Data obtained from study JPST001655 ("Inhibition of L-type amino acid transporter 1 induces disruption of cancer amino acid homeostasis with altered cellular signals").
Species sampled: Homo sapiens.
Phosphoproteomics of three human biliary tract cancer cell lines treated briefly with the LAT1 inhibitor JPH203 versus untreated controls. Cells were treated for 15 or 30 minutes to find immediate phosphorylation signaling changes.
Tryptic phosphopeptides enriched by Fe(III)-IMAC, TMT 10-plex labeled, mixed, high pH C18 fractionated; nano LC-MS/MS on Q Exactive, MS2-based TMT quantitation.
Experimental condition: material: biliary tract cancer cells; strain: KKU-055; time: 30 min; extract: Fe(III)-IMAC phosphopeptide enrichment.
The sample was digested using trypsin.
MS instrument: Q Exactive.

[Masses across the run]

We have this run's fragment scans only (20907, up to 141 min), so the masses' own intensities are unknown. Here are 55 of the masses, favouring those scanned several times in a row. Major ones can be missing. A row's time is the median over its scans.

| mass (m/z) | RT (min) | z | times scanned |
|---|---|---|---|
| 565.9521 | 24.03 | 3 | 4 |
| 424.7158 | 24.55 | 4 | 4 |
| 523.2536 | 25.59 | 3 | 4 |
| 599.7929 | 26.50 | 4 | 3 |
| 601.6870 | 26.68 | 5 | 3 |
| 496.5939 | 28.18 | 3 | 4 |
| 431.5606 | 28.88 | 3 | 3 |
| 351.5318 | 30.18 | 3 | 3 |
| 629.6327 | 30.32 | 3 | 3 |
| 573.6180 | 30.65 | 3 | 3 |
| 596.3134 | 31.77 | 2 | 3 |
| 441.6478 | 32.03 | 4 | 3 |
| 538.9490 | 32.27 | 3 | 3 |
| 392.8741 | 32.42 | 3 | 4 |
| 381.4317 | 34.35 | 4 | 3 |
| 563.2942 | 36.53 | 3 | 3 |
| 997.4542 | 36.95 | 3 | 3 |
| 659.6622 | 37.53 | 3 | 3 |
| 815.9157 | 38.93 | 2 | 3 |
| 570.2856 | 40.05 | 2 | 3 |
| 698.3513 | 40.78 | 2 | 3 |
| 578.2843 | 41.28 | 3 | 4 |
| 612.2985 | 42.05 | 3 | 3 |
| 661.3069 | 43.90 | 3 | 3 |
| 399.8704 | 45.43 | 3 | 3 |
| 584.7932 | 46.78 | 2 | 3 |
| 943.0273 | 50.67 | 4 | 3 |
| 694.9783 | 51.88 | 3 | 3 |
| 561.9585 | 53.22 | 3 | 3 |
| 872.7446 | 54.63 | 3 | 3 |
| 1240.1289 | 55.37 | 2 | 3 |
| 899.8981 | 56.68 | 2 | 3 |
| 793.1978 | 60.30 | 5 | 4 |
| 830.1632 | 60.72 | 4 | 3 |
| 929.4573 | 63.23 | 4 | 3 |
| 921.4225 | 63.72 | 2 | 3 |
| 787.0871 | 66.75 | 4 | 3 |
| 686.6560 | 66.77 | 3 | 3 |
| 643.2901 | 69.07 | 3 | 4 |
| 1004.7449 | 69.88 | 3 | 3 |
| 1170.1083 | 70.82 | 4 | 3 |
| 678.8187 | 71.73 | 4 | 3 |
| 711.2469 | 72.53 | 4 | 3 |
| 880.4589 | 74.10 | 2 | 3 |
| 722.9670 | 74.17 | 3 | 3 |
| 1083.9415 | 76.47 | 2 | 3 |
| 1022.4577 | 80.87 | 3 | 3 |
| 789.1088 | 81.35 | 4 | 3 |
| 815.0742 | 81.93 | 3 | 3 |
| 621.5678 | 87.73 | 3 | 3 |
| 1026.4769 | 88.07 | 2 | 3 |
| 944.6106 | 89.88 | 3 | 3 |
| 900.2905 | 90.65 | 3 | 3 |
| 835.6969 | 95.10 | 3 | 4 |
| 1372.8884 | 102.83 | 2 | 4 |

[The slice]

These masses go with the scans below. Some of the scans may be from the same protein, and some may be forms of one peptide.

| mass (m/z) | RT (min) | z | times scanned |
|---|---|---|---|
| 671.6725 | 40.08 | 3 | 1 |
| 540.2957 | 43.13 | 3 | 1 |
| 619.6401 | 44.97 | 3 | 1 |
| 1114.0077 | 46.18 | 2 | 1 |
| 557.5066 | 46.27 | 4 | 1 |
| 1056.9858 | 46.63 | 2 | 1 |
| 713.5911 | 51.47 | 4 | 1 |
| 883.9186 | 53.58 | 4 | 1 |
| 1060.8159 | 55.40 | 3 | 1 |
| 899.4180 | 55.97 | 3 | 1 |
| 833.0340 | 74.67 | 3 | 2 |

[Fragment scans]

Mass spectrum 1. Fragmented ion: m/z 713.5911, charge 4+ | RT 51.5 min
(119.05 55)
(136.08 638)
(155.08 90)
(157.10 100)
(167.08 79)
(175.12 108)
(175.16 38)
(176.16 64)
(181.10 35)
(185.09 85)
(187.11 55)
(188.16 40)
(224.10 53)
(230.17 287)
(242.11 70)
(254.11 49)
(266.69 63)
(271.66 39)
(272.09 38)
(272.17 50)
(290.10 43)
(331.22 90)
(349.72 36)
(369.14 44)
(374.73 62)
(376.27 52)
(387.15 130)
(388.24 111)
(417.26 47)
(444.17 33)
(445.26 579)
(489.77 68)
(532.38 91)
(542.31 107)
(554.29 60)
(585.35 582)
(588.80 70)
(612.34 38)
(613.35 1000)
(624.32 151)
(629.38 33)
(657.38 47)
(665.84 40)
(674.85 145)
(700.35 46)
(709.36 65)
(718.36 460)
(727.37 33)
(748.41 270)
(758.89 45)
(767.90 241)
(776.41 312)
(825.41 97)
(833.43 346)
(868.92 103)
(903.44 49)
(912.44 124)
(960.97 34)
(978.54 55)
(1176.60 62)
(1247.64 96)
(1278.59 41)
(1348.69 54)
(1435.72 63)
Peak annotations: 175.12 (y1 +R); 532.38 (y2 +K(tmt)); 266.69 (y2++); 374.73 (y4++ +SE); 978.54 (y6 +TE); 489.77 (y6++); 554.29 (y7++ +E); 331.22 (b1 +(tmt)-T); 388.24 (b2 +G); 445.26 (b3 +G); 542.31 (b4 +P); 613.35 (b5 +A); 776.41 (b6 +Y); 833.43 (b7 +G); 1176.60 (y8-H3PO4); 588.80 (y8-H3PO4++); 1247.64 (y9-H3PO4); 624.32 (y9-H3PO4++); 1348.69 (y10-H3PO4); 674.85 (y10-H3PO4++); 1435.72 (y11-H3PO4); 718.36 (y11-H3PO4++); 767.90 (y12-H3PO4++); 825.41 (y13-H3PO4++); 868.92 (y14-H3PO4++); 912.44 (y15-H3PO4++); 960.97 (y16-H3PO4++); 417.26 (a3); 585.35 (a5); 748.41 (a6); 155.08 (int(GP)); 157.10 (int(PS-CO)); 167.08 (int(PS-H2O)); 185.09 (int(PS)); 187.11 (int(VS)); 224.10 (int(GPS-H2O)); 242.11 (int(GPS)); 272.09 (int(SSD-H2O)); 290.10 (int(SSD)); 387.15 (int(PSSD)); 136.08 (imm(Y)); 230.17 (tag ion)
Proposed sequence: (tmt)-TGGPAYGPSSDVSTAS(ph)ETESEK(tmt)R - confident, 99%
Source protein: RNA-binding protein FXR2 (FXR2, P51116)

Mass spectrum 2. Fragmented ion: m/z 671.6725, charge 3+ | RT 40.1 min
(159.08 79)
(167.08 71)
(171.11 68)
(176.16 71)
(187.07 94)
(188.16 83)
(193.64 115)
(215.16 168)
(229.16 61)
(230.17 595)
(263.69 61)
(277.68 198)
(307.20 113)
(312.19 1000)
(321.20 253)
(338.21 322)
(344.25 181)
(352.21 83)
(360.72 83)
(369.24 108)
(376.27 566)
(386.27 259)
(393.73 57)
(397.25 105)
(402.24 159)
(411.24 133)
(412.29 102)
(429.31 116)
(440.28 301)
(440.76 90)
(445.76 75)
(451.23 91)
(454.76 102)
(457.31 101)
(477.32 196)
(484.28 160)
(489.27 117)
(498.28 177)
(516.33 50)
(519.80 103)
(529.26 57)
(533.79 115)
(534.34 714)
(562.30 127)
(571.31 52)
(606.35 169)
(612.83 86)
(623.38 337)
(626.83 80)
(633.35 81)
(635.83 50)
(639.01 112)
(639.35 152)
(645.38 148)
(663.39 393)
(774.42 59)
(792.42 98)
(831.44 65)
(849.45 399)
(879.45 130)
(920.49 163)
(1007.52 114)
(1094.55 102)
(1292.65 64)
Peak annotations: 376.27 (y1 +K(tmt)); 477.32 (y2 +T); 534.34 (y3 +G); 663.39 (y4 +E); 792.42 (y5 +E); 849.45 (y6 +G); 920.49 (y7 +A); 1007.52 (y8 +S); 1094.55 (y9 +S); 1292.65 (y11 +PT); 386.27 (b1 +(tmt)-R); 193.64 (b1++); 457.31 (b2 +A); 229.16 (b2++); 277.68 (b3++ +P); 516.33 (y3-H2O); 645.38 (y4-H2O); 774.42 (y5-H2O); 831.44 (y6-H2O); 440.28 (b2-NH3); 623.38 (b4-H3PO4); 312.19 (b4-H3PO4++); 360.72 (b5-H3PO4++); 411.24 (b6-H3PO4++); 451.23 (b6-H2O++); 454.76 (b7-H3PO4++); 498.28 (b8-H3PO4++); 533.79 (b9-H3PO4++); 562.30 (b10-H3PO4++); 626.83 (b11-H3PO4++); 429.31 (a2); 639.01 (precursor-H3PO4+++); 159.08 (int(SA)); 187.07 (int(GE)); 230.17 (tag ion); 639.35 (precursor-H3PO4+++ isotope)
Proposed sequence: (tmt)-RAPS(ph)PTSSAGEEGTK(tmt) - confident, 99%
Source protein: Microtubule cross-linking factor 2 (MTCL2, O94964)

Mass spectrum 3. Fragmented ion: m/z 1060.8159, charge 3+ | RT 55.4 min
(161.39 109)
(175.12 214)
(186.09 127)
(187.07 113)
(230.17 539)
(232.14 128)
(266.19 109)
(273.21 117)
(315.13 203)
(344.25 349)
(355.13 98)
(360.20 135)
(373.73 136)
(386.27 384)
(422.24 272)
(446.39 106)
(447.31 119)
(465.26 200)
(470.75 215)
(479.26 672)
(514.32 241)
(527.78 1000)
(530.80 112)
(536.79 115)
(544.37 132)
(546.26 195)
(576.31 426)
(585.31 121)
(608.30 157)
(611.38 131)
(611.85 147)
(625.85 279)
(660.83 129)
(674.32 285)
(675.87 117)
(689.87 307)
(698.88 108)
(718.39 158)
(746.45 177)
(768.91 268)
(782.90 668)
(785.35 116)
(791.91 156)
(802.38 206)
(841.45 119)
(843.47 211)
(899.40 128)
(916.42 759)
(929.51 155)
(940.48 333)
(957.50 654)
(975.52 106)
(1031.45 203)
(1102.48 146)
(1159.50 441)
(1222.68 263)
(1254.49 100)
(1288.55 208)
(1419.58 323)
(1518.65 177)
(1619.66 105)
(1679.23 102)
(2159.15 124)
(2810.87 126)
Peak annotations: 175.12 (y1 +R); 232.14 (y2 +G); 360.20 (y3 +Q); 546.26 (y5 +GE); 674.32 (y7 +GA); 802.38 (y8 +Q); 916.42 (y9 +N); 1031.45 (y10 +D); 1102.48 (y11 +A); 1159.50 (y12 +G); 1288.55 (y13 +E); 1419.58 (y14 +M); 1518.65 (y15 +V); 386.27 (b1 +(tmt)-R); 611.38 (b3 +PQ); 785.35 (y8-NH3); 899.40 (y9-NH3); 843.47 (b5-H3PO4); 422.24 (b5-H3PO4++); 957.50 (b6-H3PO4); 479.26 (b6-H3PO4++); 527.78 (b7-H3PO4++); 576.31 (b8-H3PO4++); 625.85 (b9-H3PO4++); 689.87 (b10-H3PO4++); 718.39 (b11-H3PO4++); 782.90 (b12-H3PO4++); 186.09 (int(QG)); 187.07 (int(GE)); 315.13 (int(QGE)); 608.30 (int(PPVQGE)); 230.17 (tag ion)
Proposed sequence: (tmt)-RPQYS(ph)NPPVQGEVMEGADNQGAGEQGR - confident, 99%
Source protein: Y-box-binding protein 1 (YBX1, P67809)

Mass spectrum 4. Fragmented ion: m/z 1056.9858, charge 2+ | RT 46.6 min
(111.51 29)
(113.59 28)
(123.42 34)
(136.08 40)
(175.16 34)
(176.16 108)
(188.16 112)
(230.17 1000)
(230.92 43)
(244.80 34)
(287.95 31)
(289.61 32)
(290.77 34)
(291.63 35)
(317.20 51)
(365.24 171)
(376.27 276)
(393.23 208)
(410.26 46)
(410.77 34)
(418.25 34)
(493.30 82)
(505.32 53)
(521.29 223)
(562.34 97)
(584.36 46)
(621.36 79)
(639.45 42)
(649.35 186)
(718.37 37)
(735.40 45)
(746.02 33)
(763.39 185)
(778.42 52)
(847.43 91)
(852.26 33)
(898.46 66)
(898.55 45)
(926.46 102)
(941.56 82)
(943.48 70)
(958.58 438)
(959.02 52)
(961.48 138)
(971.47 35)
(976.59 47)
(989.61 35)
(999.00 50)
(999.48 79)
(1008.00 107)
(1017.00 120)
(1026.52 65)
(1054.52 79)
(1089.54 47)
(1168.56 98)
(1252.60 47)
Peak annotations: 376.27 (y1 +K(tmt)); 505.32 (y2 +E); 562.34 (y3 +G); 778.42 (y5 +ES); 393.23 (b1 +(tmt)-Y); 521.29 (b2 +Q); 649.35 (b3 +Q); 763.39 (b4 +N); 926.46 (b5 +Y); 1054.52 (b6 +Q); 1168.56 (b7 +N); 847.43 (y6-H3PO4); 961.48 (y7-H3PO4); 1089.54 (y8-H3PO4); 1252.60 (y9-H3PO4); 365.24 (a1); 493.30 (a2); 621.36 (a3); 735.40 (a4); 898.46 (a5); 1026.52 (a6); 1008.00 (precursor-H3PO4++); 136.08 (imm(Y)); 230.17 (tag ion)
Proposed sequence: (tmt)-YQQNYQNS(ph)ESGEK(tmt) - fairly confident, 90% or (tmt)-YQQNYQNSES(ph)GEK(tmt) - doubtful, 5%
Positional isomers that this scan does not fully resolve.
Source protein: Y-box-binding protein 1 (YBX1, P67809)

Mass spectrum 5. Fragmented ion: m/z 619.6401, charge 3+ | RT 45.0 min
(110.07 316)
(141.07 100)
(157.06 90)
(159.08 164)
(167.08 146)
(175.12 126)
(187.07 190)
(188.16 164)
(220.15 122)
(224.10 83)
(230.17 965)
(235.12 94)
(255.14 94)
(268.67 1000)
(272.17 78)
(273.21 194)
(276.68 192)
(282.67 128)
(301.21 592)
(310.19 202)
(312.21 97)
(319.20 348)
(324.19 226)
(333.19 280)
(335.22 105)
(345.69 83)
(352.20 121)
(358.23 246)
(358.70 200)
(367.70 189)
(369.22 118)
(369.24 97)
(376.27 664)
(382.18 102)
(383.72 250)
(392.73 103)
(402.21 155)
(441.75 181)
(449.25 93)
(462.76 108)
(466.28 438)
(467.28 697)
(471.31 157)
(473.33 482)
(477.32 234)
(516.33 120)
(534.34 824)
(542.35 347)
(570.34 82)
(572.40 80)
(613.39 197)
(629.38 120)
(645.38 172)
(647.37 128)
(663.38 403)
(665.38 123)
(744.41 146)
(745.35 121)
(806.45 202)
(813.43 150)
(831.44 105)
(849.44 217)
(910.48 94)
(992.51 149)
Compared with scan 2, the neutral mass is about 156.10 Da lighter. Recurring here: scan 2's y1, y2, y3, y4 and y6. Shifted by that mass: that scan's b2 to 301.21 (b1 here).
Peak annotations: 376.27 (y1 +K(tmt)); 477.32 (y2 +T); 534.34 (y3 +G); 663.38 (y4 +E); 849.44 (y6 +GE); 301.21 (b1 +(tmt)-A); 516.33 (y3-H2O); 645.38 (y4-H2O); 831.44 (y6-H2O); 467.28 (b3-H3PO4); 665.38 (b5-H3PO4); 745.35 (b5-H2O); 910.48 (b8-H3PO4); 273.21 (a1); 230.17 (tag ion)
Proposed sequence: (tmt)-APS(ph)PTSSAGEEGTK(tmt) - confident, 99%
Source protein: Microtubule cross-linking factor 2 (MTCL2, O94964)

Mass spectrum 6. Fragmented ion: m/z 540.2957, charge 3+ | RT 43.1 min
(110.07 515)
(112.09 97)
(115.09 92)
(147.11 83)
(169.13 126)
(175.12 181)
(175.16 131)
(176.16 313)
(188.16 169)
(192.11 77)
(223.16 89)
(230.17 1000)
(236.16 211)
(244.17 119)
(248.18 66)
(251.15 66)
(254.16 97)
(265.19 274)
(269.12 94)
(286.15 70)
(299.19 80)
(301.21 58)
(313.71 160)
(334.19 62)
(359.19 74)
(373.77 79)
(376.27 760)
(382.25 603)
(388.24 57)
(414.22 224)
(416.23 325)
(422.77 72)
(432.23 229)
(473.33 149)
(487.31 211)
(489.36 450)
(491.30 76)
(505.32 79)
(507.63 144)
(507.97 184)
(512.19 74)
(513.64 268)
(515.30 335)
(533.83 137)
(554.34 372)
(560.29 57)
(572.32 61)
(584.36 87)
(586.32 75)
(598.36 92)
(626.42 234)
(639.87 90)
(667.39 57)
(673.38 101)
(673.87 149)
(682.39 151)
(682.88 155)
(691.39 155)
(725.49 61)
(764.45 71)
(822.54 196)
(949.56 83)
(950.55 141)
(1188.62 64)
Peak annotations: 376.27 (y1 +K(tmt)); 489.36 (y2 +I); 626.42 (y3 +H); 313.71 (y3++); 725.49 (y4 +V); 822.54 (y5 +P); 554.34 (y7++ +ER); 512.19 (b2 +(tmt)-S(ph)D); 414.22 (b2-H3PO4); 507.63 (precursor-H3PO4+++); 334.19 (int(PVH)); 110.07 (imm(H)); 112.09 (imm(R-NH3)); 230.17 (tag ion); 507.97 (precursor-H3PO4+++ isotope)
Proposed sequence: (tmt)-S(ph)DERPVHIK(tmt) - confident, 99%
Source protein: E3 ubiquitin-protein ligase TRIM33 (TRIM33, Q9UPN9)

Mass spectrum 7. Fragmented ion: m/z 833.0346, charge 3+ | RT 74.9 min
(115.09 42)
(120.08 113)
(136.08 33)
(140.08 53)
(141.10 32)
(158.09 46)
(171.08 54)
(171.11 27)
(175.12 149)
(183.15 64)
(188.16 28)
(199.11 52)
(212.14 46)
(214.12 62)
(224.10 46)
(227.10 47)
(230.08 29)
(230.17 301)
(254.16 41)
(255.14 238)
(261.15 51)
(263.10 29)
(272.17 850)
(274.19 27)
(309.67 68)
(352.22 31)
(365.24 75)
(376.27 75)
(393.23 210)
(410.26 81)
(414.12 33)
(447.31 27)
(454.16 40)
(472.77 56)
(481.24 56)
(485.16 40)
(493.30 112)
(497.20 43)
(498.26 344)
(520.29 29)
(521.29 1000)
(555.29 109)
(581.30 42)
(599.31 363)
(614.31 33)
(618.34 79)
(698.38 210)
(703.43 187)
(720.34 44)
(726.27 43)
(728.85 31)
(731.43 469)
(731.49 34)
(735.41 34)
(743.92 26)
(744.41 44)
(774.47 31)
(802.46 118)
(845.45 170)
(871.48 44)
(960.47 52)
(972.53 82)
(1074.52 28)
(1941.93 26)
Peak annotations: 175.12 (y1 +R); 272.17 (y2 +P); 498.26 (y4 +PE); 599.31 (y5 +T); 698.38 (y6 +V); 845.45 (y7 +F); 960.47 (y8 +D); 1074.52 (y9 +N); 393.23 (b1 +(tmt)-Y); 521.29 (b2 +Q); 618.34 (b3 +P); 731.43 (b4 +L); 802.46 (b5 +A); 158.09 (y1-NH3); 254.16 (y2-H2O); 255.14 (y2-NH3); 481.24 (y4-NH3); 581.30 (y5-H2O); 871.48 (b6-H3PO4); 972.53 (b7-H3PO4); 365.24 (a1); 493.30 (a2); 703.43 (a4); 774.47 (a5); 171.11 (int(TP-CO)); 199.11 (int(TP)); 227.10 (int(PE)); 230.08 (int(DN)); 263.10 (int(DF)); 120.08 (imm(F)); 136.08 (imm(Y)); 230.17 (tag ion)
Proposed sequence: (tmt)-YQPLAS(ph)TAS(ph)DNDFVTPEPR - leaning, 75% or (tmt)-YQPLAST(ph)AS(ph)DNDFVTPEPR - doubtful, 20%
Positional isomers that this scan does not fully resolve.
Source protein: Condensin complex subunit 1 (NCAPD2, Q15021)

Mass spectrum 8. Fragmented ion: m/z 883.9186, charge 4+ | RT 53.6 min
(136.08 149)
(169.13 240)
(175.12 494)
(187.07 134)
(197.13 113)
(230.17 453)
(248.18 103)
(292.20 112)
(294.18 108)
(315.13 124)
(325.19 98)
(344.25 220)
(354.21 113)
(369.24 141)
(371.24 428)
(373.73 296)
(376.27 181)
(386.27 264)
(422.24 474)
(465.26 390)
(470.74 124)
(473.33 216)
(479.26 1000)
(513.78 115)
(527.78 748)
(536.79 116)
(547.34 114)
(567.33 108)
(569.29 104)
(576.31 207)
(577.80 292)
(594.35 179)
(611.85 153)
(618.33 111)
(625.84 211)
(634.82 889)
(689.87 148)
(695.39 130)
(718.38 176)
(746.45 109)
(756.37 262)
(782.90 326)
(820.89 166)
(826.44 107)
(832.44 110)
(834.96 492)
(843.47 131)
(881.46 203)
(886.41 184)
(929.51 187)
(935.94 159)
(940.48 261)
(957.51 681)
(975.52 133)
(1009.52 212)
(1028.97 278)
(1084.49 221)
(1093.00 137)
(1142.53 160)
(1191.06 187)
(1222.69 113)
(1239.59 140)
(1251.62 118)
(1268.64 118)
Compared with scan 3, this peptide measures about 352.22 Da heavier. Shared peaks include scan 3's b1 and y1. Moved by the same mass: that scan's y9 to 1268.64 (y12 here).
Peak annotations: 175.12 (y1 +R); 371.24 (y3 +PV); 513.78 (y10++); 577.80 (y11++ +Q); 1268.64 (y12 +N); 634.82 (y12++); 756.37 (y15++ +GAD); 820.89 (y16++ +E); 886.41 (y17++ +M); 935.94 (y18++ +V); 1028.97 (y20++ +GE); 1093.00 (y21++ +Q); 1142.53 (y22++ +V); 1191.06 (y23++ +P); 1239.59 (y24++ +P); 386.27 (b1 +(tmt)-R); 354.21 (y3-NH3); 567.33 (y5-NH3); 695.39 (y6-NH3); 881.46 (y8-NH3); 1009.52 (y10-NH3); 569.29 (y11-NH3++); 1251.62 (y12-NH3); 1084.49 (y21-NH3++); 594.35 (b3-NH3); 843.47 (b5-H3PO4); 422.24 (b5-H3PO4++); 957.51 (b6-H3PO4); 479.26 (b6-H3PO4++); 527.78 (b7-H3PO4++); 576.31 (b8-H3PO4++); 625.84 (b9-H3PO4++); 689.87 (b10-H3PO4++); 718.38 (b11-H3PO4++); 782.90 (b12-H3PO4++); 832.44 (b13-H3PO4++); 169.13 (int(PV-CO)); 187.07 (int(GE)); 197.13 (int(PV)); 294.18 (int(PPV)); 315.13 (int(QGE)); 325.19 (int(PVQ)); 136.08 (imm(Y)); 230.17 (tag ion)
Proposed sequence: (tmt)-RPQYS(ph)NPPVQGEVMEGADNQGAGEQGRPVR - confident, 99%
Source protein: Y-box-binding protein 1 (YBX1, P67809)

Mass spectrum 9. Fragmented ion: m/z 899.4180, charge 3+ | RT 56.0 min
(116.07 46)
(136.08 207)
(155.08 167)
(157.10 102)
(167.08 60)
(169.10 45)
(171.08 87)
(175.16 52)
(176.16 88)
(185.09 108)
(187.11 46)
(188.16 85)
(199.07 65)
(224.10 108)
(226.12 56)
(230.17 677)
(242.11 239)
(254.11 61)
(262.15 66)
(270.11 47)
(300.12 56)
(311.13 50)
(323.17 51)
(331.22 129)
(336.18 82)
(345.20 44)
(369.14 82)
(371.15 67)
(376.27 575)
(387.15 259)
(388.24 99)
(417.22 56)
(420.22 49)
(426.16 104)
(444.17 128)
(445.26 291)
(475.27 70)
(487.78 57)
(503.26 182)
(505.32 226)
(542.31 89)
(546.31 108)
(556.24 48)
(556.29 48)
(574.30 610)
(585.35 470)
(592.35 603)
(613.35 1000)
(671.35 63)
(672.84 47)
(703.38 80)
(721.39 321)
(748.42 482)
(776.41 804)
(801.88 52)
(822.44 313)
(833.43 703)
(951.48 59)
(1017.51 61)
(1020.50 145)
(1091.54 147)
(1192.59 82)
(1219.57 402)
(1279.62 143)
Peak annotations: 376.27 (y1 +K(tmt)); 505.32 (y2 +E); 592.35 (y3 +S); 721.39 (y4 +E); 822.44 (y5 +T); 951.48 (y6 +E); 331.22 (b1 +(tmt)-T); 388.24 (b2 +G); 445.26 (b3 +G); 542.31 (b4 +P); 613.35 (b5 +A); 776.41 (b6 +Y); 833.43 (b7 +G); 1017.51 (b9 +PS); 1219.57 (b11 +SD); 703.38 (y4-H2O); 1020.50 (y7-H3PO4); 1091.54 (y8-H3PO4); 1192.59 (y9-H3PO4); 1279.62 (y10-H3PO4); 585.35 (a5); 748.42 (a6); 155.08 (int(GP)); 157.10 (int(PS-CO)); 167.08 (int(PS-H2O)); 169.10 (int(PA)); 185.09 (int(PS)); 187.11 (int(VS)); 224.10 (int(GPS-H2O)); 226.12 (int(GPA)); 242.11 (int(GPS)); 387.15 (int(PSSD)); 136.08 (imm(Y)); 230.17 (tag ion)
Proposed sequence: (tmt)-TGGPAYGPSSDVSTAS(ph)ETESEK(tmt) via the M+1 peak - confident, 98%
Source protein: RNA-binding protein FXR2 (FXR2, P51116)

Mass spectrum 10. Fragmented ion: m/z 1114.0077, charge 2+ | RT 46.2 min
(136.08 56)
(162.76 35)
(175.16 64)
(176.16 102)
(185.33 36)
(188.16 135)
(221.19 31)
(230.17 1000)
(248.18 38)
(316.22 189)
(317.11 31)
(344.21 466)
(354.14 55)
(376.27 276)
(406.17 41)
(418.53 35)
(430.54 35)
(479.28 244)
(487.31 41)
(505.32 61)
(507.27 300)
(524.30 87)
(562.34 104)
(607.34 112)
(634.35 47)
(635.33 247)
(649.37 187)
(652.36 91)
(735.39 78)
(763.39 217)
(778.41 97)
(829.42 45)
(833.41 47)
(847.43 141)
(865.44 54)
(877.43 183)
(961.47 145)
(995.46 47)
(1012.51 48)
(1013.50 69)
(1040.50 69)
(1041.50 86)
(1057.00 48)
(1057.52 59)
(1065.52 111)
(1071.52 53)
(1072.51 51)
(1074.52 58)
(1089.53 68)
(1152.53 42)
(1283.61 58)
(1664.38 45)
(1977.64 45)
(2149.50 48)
Relative to scan 4, the neutral mass is about 114.04 Da heavier. The peaks in common include scan 4's y1, y2, y3 and y5. Moved by the same mass: that scan's b1 to 507.27 (b2 here), b2 to 635.33 (b3 here), b3 to 763.39 (b4 here), b4 to 877.43 (b5 here), b5 to 1040.50 (b6 here).
Peak annotations: 376.27 (y1 +K(tmt)); 505.32 (y2 +E); 562.34 (y3 +G); 649.37 (y4 +S); 778.41 (y5 +E); 344.21 (b1 +(tmt)-N); 507.27 (b2 +Y); 635.33 (b3 +Q); 763.39 (b4 +Q); 877.43 (b5 +N); 1040.50 (b6 +Y); 487.31 (y2-H2O); 847.43 (y6-H3PO4); 961.47 (y7-H3PO4); 1089.53 (y8-H3PO4); 316.22 (a1); 479.28 (a2); 607.34 (a3); 735.39 (a4); 1012.51 (a6); 406.17 (int(QNY)); 136.08 (imm(Y)); 230.17 (tag ion); 1041.50 (b6 isotope)
Proposed sequence: (tmt)-NYQQNYQNS(ph)ESGEK(tmt) - confident, 99%
Source protein: Y-box-binding protein 1 (YBX1, P67809)

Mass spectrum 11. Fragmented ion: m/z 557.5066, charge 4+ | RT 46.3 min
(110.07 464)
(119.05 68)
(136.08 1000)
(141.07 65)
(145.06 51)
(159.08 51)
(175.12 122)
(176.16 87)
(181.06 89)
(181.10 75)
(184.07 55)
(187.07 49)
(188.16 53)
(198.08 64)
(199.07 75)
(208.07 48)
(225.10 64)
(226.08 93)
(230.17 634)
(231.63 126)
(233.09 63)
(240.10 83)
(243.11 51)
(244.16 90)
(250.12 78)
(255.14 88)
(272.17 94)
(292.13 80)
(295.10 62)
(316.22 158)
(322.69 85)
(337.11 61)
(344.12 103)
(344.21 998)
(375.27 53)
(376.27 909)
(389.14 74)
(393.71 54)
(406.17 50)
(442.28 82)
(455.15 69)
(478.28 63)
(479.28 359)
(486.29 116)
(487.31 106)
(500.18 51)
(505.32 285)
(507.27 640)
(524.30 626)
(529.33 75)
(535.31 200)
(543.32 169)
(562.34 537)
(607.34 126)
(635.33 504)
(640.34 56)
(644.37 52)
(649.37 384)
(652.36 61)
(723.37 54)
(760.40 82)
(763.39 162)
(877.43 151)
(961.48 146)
The same neutral mass as scan 10, in a different charge state and at about the same time. The peaks in common include that scan's b2, b3, b4, b5, y1, y2, y3 and y4.
Peak annotations: 376.27 (y1 +K(tmt)); 505.32 (y2 +E); 562.34 (y3 +G); 649.37 (y4 +S); 344.21 (b1 +(tmt)-N); 507.27 (b2 +Y); 635.33 (b3 +Q); 763.39 (b4 +Q); 877.43 (b5 +N); 487.31 (y2-H2O); 244.16 (y2-H2O++); 760.40 (y5-H2O); 961.48 (y7-H3PO4); 316.22 (a1); 479.28 (a2); 607.34 (a3); 145.06 (int(SG)); 159.08 (int(GE-CO)); 187.07 (int(GE)); 243.11 (int(QN)); 292.13 (int(YQ)); 406.17 (int(QNY)); 136.08 (imm(Y)); 230.17 (tag ion)
Proposed sequence: (tmt)-NYQQNYQNS(ph)ESGEK(tmt) - leaning, 80% or (tmt)-NYQQNY(ph)QNSESGEK(tmt) - doubtful, 15%
Positional isomers that this scan does not fully resolve.
Source protein: Y-box-binding protein 1 (YBX1, P67809)

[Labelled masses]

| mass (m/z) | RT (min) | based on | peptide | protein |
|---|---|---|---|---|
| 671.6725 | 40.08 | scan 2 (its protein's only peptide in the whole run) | (tmt)-RAPS(ph)PTSSAGEEGTK(tmt) | MTCL2 (rests on one peptide) |
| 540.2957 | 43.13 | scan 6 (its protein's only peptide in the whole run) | (tmt)-S(ph)DERPVHIK(tmt) | TRIM33 (rests on one peptide) |
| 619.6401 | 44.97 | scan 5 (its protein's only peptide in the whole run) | (tmt)-APS(ph)PTSSAGEEGTK(tmt) | MTCL2 (rests on one peptide) |
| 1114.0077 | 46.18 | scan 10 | (tmt)-NYQQNYQNS(ph)ESGEK(tmt) | YBX1 |
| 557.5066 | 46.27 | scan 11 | (tmt)-NYQQNYQNS(ph)ESGEK(tmt) (site uncertain) | YBX1 |
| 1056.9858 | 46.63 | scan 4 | (tmt)-YQQNYQNS(ph)ESGEK(tmt) (site uncertain) | YBX1 |
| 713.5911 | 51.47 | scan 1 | (tmt)-TGGPAYGPSSDVSTAS(ph)ETESEK(tmt)R | FXR2 |
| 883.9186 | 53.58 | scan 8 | (tmt)-RPQYS(ph)NPPVQGEVMEGADNQGAGEQGRPVR | YBX1 |
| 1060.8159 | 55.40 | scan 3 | (tmt)-RPQYS(ph)NPPVQGEVMEGADNQGAGEQGR | YBX1 |
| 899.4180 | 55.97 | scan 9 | (tmt)-TGGPAYGPSSDVSTAS(ph)ETESEK(tmt) via the M+1 peak | FXR2 |
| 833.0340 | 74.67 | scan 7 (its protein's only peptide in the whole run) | (tmt)-YQPLAS(ph)TAS(ph)DNDFVTPEPR (site uncertain) | NCAPD2 (rests on one peptide) |

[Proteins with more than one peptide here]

- Scans 1 and 9: 2 peptides of RNA-binding protein FXR2 (FXR2, P51116). These scans cover residues 438-460 of its 673 residues.
- Scans 2 and 5: 2 peptides of Microtubule cross-linking factor 2 (MTCL2, O94964). These scans cover residues 1538-1552 of its 1661 residues.
- Scans 3, 4, 8, 10 and 11: 4 peptides of Y-box-binding protein 1 (YBX1, P67809). These scans cover residues 157-170 and 205-234 of its 324 residues.